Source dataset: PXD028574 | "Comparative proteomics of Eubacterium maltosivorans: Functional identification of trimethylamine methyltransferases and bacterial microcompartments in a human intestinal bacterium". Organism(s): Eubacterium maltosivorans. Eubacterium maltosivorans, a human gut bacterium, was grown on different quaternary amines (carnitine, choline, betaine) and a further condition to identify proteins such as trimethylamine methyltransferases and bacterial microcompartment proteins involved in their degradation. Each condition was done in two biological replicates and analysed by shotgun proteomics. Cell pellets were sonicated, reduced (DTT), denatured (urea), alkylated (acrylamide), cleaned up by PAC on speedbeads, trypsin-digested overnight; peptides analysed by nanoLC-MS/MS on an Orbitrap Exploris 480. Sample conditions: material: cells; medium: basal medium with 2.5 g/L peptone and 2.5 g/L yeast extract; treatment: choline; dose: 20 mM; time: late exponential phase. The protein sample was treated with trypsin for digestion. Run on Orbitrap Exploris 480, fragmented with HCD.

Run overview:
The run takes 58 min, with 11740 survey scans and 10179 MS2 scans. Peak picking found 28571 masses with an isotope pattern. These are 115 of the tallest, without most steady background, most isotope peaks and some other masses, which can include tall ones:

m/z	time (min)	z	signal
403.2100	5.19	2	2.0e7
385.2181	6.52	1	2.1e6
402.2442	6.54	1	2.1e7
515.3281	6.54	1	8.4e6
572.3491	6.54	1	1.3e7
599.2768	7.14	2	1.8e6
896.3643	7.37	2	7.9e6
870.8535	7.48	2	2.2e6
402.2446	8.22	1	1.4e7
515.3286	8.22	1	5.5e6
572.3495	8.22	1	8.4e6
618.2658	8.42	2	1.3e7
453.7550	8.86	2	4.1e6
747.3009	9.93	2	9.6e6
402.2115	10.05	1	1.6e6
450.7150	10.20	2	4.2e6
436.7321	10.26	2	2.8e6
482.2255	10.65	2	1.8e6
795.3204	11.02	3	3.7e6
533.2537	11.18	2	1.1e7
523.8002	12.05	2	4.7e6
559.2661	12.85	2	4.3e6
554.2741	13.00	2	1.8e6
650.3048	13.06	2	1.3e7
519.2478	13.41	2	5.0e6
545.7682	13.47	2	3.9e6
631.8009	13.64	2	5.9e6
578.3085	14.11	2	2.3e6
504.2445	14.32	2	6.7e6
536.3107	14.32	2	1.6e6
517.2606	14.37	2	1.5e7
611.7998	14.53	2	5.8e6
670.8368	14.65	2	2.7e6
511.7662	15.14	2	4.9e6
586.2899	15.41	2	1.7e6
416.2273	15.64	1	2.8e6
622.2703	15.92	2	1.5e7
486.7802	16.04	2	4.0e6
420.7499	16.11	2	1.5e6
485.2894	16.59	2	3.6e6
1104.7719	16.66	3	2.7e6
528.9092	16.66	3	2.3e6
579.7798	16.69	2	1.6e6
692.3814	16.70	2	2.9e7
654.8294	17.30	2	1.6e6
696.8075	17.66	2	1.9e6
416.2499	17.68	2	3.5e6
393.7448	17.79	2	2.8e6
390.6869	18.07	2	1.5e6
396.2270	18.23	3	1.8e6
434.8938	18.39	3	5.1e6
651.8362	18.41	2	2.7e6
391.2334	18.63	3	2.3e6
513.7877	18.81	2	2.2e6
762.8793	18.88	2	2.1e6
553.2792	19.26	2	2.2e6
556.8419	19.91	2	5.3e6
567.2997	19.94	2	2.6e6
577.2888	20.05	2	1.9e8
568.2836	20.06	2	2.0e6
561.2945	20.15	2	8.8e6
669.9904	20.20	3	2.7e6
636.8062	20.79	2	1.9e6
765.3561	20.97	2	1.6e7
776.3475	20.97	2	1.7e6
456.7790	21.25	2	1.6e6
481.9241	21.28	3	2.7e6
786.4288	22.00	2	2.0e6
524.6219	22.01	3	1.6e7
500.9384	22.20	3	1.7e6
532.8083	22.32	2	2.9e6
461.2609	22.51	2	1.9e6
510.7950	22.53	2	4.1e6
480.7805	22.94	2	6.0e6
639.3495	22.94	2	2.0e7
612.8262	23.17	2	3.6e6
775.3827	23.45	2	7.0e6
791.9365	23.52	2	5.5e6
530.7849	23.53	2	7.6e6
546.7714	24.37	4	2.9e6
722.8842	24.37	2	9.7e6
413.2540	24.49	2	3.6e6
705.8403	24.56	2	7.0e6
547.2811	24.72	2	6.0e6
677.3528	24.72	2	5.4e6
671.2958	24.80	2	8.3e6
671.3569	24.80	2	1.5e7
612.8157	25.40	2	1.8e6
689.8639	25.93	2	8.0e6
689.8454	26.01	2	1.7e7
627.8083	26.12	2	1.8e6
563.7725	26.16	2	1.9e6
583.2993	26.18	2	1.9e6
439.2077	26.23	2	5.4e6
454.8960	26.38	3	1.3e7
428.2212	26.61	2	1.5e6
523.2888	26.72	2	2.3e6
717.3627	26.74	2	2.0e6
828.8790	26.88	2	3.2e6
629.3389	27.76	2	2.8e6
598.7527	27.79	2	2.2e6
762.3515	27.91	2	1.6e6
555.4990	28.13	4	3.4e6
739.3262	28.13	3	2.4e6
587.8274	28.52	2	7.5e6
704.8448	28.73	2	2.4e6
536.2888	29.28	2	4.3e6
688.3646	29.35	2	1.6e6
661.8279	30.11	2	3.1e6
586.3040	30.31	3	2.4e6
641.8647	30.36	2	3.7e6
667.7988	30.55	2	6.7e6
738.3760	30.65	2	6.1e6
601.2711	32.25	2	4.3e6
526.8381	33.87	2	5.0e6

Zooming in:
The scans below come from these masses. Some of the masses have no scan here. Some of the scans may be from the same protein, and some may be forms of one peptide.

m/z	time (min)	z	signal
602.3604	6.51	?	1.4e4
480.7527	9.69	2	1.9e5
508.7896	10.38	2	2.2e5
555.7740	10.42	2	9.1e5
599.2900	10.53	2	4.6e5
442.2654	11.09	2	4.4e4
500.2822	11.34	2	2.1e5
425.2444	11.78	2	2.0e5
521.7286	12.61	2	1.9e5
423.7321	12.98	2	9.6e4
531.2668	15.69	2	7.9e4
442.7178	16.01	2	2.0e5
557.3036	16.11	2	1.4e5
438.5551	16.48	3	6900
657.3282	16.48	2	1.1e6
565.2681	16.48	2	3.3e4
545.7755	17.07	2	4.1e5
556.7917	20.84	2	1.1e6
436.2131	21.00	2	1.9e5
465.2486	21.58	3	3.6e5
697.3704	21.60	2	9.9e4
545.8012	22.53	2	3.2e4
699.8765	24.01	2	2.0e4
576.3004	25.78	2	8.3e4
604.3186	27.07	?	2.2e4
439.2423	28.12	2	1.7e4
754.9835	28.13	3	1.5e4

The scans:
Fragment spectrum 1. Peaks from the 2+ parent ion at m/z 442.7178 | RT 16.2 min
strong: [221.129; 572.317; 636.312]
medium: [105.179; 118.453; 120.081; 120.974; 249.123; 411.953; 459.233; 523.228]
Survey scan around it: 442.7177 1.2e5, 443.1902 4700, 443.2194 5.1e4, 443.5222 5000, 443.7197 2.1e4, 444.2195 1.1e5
Peak assignments: immonium F (120.08) | a(2) (221.13) | b(2) (249.12) | y(4)-CH4SO (459.23) | y(4) (523.23) | y(5)-CH4SO (572.32) | y(5) (636.31)
Hits: {"TFLNM[Oxidation]SR": "probable, 90%"}

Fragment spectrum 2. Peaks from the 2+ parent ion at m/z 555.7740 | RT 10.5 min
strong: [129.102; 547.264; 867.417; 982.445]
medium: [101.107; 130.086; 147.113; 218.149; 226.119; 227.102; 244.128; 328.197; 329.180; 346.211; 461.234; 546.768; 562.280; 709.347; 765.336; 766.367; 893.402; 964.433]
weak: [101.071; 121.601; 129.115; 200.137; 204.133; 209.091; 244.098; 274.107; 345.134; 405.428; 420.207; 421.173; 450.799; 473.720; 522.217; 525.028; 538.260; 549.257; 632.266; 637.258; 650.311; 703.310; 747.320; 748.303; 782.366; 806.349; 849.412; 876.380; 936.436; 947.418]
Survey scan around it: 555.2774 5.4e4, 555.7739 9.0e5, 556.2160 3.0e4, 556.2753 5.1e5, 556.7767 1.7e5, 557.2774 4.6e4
Peak assignments: immonium Q (101.07) | a(1) (101.11) | y(1)-H2O (129.10) | y(1)-NH3 (130.09) | y(1) (147.11) | y(2)-H2O (200.14) | y(2) (218.15) | b(2)-H2O (226.12) | b(2)-NH3 (227.10) | b(2) (244.13) | y(3)-H2O (328.20) | y(3)-NH3 (329.18) | y(3) (346.21) | int. DTGF (421.17) | y(4) (461.23) | b(9)-H2O 2+ (473.72) | precursor-H2O 2+ (546.77) | precursor-NH3 2+ (547.26) | y(5) (562.28) | b(6) (650.31) | y(6) (709.35) | b(7)-H2O (747.32) | b(7)-NH3 (748.30) | b(7) (765.34) | y(7) (766.37) | y(8)-H2O (849.41) | y(8) (867.42) | b(8) (893.40) | a(9) (936.44) | b(9) (964.43) | y(9) (982.45)
Hits: {"KDTGFTDQAK": "secure, 99%"}

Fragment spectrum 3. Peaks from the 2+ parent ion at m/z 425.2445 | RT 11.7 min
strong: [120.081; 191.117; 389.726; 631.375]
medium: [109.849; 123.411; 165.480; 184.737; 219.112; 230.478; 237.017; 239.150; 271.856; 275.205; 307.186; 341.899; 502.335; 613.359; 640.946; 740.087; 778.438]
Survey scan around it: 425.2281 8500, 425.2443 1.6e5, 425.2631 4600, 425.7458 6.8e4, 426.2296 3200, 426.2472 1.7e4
Peak assignments: immonium F (120.08) | a(2) (191.12) | b(2) (219.11) | y(2) (275.21) | y(5)-H2O 2+ (307.19) | y(6) 2+ (389.73) | y(4) (502.34) | y(5)-H2O (613.36) | y(5) (631.38) | y(6) (778.44)
Hits: {"AFEVQKK": "probable, 95%"}

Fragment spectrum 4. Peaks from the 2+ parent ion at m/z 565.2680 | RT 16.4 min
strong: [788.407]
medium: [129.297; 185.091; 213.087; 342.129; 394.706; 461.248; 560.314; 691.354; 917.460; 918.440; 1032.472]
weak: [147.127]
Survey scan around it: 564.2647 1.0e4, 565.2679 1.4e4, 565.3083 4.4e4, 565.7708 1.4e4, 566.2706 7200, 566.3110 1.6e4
Peak assignments: a(2) (185.09) | b(2) (213.09) | b(3) (342.13) | y(7) 2+ (394.71) | y(4) (461.25) | y(5) (560.31) | y(6) (691.35) | y(7) (788.41) | y(8) (917.46) | y(9) (1032.47)
Hits: {"PDEPMVTGQR": "secure, 99%"}

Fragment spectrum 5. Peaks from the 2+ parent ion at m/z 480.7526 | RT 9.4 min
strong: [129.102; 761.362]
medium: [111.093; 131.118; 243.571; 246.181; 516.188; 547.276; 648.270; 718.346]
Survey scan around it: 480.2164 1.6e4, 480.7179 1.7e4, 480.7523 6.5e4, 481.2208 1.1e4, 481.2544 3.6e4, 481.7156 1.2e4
Peak assignments: y(1)-H2O (129.10) | y(2) (246.18) | y(5) (547.28) | y(7) (761.36)
Hits: {"AKDVADDVK": "probable, 90%"}

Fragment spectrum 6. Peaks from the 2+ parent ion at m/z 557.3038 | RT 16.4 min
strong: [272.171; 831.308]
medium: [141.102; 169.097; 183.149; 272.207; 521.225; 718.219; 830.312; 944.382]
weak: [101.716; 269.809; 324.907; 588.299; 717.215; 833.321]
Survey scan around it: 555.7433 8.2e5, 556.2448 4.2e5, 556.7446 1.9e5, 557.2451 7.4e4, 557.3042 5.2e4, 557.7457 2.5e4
Peak assignments: -
Hits: no reliable match

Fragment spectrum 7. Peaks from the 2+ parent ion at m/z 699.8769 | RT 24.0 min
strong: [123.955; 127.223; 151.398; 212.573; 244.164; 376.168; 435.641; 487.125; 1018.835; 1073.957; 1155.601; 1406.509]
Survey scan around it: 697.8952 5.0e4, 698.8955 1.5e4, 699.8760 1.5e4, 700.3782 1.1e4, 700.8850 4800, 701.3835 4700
Peak assignments: y(2) (244.16) | b(10) (1155.60)
Hits: {"IRLDANQGWTPK": "uncertain, 60%"}

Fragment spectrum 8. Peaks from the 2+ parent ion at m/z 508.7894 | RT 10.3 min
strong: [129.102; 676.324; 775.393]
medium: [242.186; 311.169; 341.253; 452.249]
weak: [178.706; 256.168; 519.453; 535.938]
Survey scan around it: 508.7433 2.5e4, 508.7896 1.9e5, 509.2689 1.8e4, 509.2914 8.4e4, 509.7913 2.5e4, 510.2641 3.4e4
Peak assignments: y(1)-H2O (129.10) | b(2) (242.19) | b(3) (341.25) | y(9) 2+ (452.25) | y(7) (676.32) | y(8) (775.39)
Hits: {"LKVADNTGAK": "probable, 85%"}

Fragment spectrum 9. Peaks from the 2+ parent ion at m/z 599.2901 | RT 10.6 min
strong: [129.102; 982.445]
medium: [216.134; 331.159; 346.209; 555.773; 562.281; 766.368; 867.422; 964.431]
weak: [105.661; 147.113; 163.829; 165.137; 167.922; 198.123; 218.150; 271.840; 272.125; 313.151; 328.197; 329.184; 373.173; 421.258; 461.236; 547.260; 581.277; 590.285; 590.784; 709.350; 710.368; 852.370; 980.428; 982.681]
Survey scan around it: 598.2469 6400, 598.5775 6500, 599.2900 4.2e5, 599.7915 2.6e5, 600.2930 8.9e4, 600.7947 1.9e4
Compared with scan 2, the neutral mass is about 87.03 Da heavier. Recurring here: scan 2's y(2), y(3), y(4), y(5), y(6), y(7), y(8) and y(9). Shifted by that mass: scan 2's b(2) to 331.16 (b(3) here), b(7) to 852.37 (b(8) here), b(8) to 980.43 (b(9) here).
Peak assignments: y(1)-H2O (129.10) | y(1) (147.11) | b(2)-H2O (198.12) | b(2) (216.13) | y(2) (218.15) | b(3)-H2O (313.15) | y(3)-H2O (328.20) | y(3)-NH3 (329.18) | b(3) (331.16) | y(3) (346.21) | y(4) (461.24) | y(10)-NH3 2+ (547.26) | y(10) 2+ (555.77) | y(5) (562.28) | precursor-H2O 2+ (590.29) | precursor-NH3 2+ (590.78) | y(6) (709.35) | y(7) (766.37) | b(8) (852.37) | y(8) (867.42) | y(9)-H2O (964.43) | b(9) (980.43) | y(9) (982.45)
Hits: {"SKDTGFTDQAK": "secure, 99%"}

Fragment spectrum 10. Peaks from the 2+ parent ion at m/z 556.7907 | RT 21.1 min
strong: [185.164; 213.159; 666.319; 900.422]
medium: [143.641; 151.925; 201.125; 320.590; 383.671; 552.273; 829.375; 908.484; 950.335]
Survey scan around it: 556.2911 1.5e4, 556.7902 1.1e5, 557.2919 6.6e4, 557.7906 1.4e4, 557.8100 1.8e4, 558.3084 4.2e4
Peak assignments: a(2) (185.16) | b(2) (213.16) | y(6) (552.27) | y(7) (666.32) | y(8) (829.38) | y(9) (900.42)
Hits: {"VIAYNGFGSGK": "probable, 90%"}

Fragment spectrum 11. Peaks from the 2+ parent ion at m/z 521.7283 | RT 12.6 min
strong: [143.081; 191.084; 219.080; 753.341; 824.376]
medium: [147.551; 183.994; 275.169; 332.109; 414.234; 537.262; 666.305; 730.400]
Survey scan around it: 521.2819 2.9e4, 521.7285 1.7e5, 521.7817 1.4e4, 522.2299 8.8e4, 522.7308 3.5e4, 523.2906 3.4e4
Peak assignments: -
Hits: no peptide assigned

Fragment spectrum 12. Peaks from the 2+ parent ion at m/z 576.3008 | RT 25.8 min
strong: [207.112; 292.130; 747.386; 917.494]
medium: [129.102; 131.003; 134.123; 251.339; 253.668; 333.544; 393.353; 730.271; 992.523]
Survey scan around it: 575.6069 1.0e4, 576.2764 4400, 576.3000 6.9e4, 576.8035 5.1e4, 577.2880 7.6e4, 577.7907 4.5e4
Peak assignments: y(1)-H2O (129.10) | a(2) (207.11) | b(3) (292.13) | y(7) (747.39) | y(9) (917.49)
Hits: {"SFGLGSDEVIK": "probable, 90%"}

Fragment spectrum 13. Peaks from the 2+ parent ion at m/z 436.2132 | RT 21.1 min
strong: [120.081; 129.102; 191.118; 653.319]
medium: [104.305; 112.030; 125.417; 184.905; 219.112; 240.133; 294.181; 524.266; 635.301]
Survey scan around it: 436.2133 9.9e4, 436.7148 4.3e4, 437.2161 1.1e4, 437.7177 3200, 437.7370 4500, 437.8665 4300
Peak assignments: immonium F (120.08) | a(2) (191.12) | b(2) (219.11) | y(2) (294.18) | y(4) (524.27) | y(5)-H2O (635.30) | y(5) (653.32)
Hits: {"AFETEKF": "favoured, 70%"}

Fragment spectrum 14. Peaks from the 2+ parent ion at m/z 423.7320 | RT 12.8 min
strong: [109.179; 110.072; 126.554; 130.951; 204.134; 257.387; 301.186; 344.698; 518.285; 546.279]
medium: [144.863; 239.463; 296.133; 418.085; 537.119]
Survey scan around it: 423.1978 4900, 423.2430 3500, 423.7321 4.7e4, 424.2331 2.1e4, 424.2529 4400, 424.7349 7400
Peak assignments: immonium H (110.07) | y(2) (204.13) | b(3) (296.13) | y(3) (301.19) | y(6) 2+ (344.70) | a(5) (518.29) | b(5) (546.28)
Hits: {"GTHIHPGK": "probable, 95%"}

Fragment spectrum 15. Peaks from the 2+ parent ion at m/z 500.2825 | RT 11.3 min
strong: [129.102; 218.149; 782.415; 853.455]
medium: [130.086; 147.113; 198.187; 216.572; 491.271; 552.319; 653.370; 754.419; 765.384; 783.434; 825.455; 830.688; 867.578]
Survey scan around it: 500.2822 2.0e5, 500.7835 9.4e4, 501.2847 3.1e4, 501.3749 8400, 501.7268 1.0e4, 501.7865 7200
Peak assignments: y(1)-H2O (129.10) | y(1)-NH3 (130.09) | y(1) (147.11) | y(2) (218.15) | precursor-H2O 2+ (491.27) | b(5) (552.32) | b(6) (653.37) | a(7) (754.42) | b(7)-NH3 (765.38) | b(7) (782.42) | y(8)-H2O (825.46) | b(8) (853.46)
Hits: {"RPQGLTEAK": "probable, 85%"}

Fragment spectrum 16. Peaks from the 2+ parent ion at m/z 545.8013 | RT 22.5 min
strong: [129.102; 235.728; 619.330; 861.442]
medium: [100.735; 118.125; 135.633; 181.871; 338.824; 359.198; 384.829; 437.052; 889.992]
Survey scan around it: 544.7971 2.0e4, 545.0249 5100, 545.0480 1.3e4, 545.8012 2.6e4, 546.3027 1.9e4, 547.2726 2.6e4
Peak assignments: b(3) (359.20) | y(5) (619.33) | y(7) (861.44)
Hits: {"TKELVEICR": "probable, 90%"}

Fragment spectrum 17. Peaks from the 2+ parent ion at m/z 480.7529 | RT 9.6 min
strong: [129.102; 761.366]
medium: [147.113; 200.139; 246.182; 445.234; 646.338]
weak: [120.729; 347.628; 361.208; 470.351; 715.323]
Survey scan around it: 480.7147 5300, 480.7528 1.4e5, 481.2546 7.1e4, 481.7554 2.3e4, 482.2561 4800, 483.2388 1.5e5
Peak assignments: y(1)-H2O (129.10) | y(1) (147.11) | b(2) (200.14) | y(2) (246.18) | y(3) (361.21) | y(8) 2+ (445.23) | y(6) (646.34) | b(7) (715.32) | y(7) (761.37)
Hits: {"AKDVADDVK": "secure, 99%"}

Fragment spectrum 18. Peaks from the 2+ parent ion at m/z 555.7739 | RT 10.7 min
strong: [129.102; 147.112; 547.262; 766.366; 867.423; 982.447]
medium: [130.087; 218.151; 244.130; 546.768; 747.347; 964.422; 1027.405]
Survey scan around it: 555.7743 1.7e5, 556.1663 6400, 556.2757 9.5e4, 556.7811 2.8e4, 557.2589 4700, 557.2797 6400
Same precursor as scan 2 and at about the same time. Recurring here: that scan's b(2), b(9), y(1), y(2), y(7), y(8) and y(9).
Peak assignments: y(1)-H2O (129.10) | y(1)-NH3 (130.09) | y(1) (147.11) | y(2) (218.15) | b(2) (244.13) | precursor-H2O 2+ (546.77) | precursor-NH3 2+ (547.26) | y(7) (766.37) | y(8) (867.42) | b(9) (964.42) | y(9) (982.45)
Hits: {"KDTGFTDQAK": "secure, 99%"}

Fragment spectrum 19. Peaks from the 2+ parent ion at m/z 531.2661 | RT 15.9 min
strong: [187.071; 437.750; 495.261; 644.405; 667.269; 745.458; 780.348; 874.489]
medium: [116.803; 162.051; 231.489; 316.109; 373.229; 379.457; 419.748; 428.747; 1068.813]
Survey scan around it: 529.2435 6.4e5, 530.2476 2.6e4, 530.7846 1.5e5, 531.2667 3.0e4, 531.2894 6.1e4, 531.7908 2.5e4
Peak assignments: -
Hits: no peptide assigned

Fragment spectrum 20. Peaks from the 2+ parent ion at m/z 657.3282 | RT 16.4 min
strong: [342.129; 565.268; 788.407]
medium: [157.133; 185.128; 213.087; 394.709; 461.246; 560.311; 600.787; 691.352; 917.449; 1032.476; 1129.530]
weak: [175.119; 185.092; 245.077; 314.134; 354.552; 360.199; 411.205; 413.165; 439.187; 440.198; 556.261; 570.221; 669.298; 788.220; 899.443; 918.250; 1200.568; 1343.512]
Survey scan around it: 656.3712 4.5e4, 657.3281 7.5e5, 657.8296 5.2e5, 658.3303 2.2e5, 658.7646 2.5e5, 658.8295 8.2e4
Relative to scan 4, this peptide measures about 184.12 Da heavier. The two peak together, so the shorter may have broken off the longer in the ion source. Recurring here: scan 4's y(4), y(5), y(6), y(7), y(7) 2+, y(8) and y(9).
Peak assignments: a(2) (157.13) | y(1) (175.12) | int. PD-CO (185.09) | b(2) (185.13) | int. PD (213.09) | int. DE (245.08) | int. PDE (342.13) | y(3) (360.20) | y(7) 2+ (394.71) | int. APDE (413.17) | y(4) (461.25) | y(10)-H2O 2+ (556.26) | y(5) (560.31) | y(10) 2+ (565.27) | int. PDEPM (570.22) | y(11) 2+ (600.79) | y(6) (691.35) | y(7) (788.41) | y(8)-H2O (899.44) | y(8) (917.45) | y(9) (1032.48) | y(10) (1129.53) | y(11) (1200.57)
Hits: {"IAPDEPMVTGQR": "secure, 99%"}

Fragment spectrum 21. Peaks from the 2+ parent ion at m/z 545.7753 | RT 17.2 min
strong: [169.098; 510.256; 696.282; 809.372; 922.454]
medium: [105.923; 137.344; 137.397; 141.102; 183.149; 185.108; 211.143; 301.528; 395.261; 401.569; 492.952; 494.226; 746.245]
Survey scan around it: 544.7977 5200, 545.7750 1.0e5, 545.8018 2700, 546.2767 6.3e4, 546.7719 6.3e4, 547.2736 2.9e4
Peak assignments: -
Hits: none found

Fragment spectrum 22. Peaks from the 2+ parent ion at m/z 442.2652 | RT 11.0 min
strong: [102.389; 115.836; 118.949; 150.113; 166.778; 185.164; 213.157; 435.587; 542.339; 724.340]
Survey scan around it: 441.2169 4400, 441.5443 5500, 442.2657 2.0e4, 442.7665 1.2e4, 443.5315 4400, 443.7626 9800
Peak assignments: a(2) (185.16) | b(2) (213.16) | y(5) (542.34)
Hits: {"VIEPVKQA": "probable, 90%"}

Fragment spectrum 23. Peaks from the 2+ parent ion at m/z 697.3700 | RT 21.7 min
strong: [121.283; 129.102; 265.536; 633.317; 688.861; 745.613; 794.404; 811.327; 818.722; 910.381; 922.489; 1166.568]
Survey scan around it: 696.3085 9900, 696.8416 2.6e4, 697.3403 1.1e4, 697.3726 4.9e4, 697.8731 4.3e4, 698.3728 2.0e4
Peak assignments: y(10) 2+ (633.32) | precursor-NH3 2+ (688.86) | y(6) (794.40) | y(7) (922.49) | y(9) (1166.57)
Hits: {"KVDEKDVEYLR": "probable, 90%"}

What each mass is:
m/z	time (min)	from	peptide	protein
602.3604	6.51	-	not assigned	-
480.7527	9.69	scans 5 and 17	AKDVADDVK	CsbD family protein (A0A4P9C4G3)
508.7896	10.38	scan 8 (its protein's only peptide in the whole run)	LKVADNTGAK	rplN (rests on one peptide)
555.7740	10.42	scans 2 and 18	KDTGFTDQAK	CsbD family protein (A0A4P9C4G3)
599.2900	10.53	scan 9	SKDTGFTDQAK	CsbD family protein (A0A4P9C4G3)
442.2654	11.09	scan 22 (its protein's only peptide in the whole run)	VIEPVKQA	(2Fe-2S) ferredoxin domain-containing protein (A0A4P9CBI5) (rests on one peptide)
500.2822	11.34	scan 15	RPQGLTEAK	2-oxoglutarate oxidoreductase (A0A4V1GMI4)
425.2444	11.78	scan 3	AFEVQKK	2-oxoglutarate oxidoreductase (A0A4V1GMI4)
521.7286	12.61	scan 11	not assigned	-
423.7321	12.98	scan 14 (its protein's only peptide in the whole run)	GTHIHPGK	rpmA (rests on one peptide)
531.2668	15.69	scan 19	not assigned	-
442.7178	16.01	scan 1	TFLNM[Oxidation]SR	XRE family transcriptional regulator (A0A4P9CA74)
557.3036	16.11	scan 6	not assigned	-
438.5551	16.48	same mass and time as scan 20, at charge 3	IAPDEPMVTGQR	atpA
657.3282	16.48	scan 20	IAPDEPMVTGQR	atpA
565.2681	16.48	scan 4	PDEPMVTGQR	atpA
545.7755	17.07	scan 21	not assigned	-
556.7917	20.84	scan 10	VIAYNGFGSGK	Hydroxyacid dehydrogenase (A0A4P9CBC8)
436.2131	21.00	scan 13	AFETEKF (uncertain)	Glycerol-3-phosphate dehydrogenase (A0A4V1GLH9), if the peptide is right
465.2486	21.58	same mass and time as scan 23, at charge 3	KVDEKDVEYLR	FAD-binding oxidoreductase (A0A4P9C684)
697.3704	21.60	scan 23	KVDEKDVEYLR	FAD-binding oxidoreductase (A0A4P9C684)
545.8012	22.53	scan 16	TKELVEICR	fba
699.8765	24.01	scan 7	IRLDANQGWTPK (uncertain)	Dipeptide epimerase (A0A4P9C774), if the peptide is right
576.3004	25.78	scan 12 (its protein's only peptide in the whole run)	SFGLGSDEVIK	sn-glycerol-1-phosphate dehydrogenase (A0A4P9C3M4) (rests on one peptide)
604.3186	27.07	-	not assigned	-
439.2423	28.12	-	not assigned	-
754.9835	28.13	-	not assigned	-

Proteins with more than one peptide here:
- Scans 2, 5, 9, 17 and 18: 3 peptides of CsbD family protein (CPZ25_002860, A0A4P9C4G3). These scans cover residues 2-12 and 52-60 of its 65 residues.
- Scans 3 and 15: 2 peptides of 2-oxoglutarate oxidoreductase (CPZ25_019425, A0A4V1GMI4). These scans cover residues 7-15 and 194-200 of its 250 residues.
- Scans 4 and 20: 2 peptides of V-type ATP synthase alpha chain (atpA, A0A4P9CF48). These scans cover residues 204-215 of its 592 residues.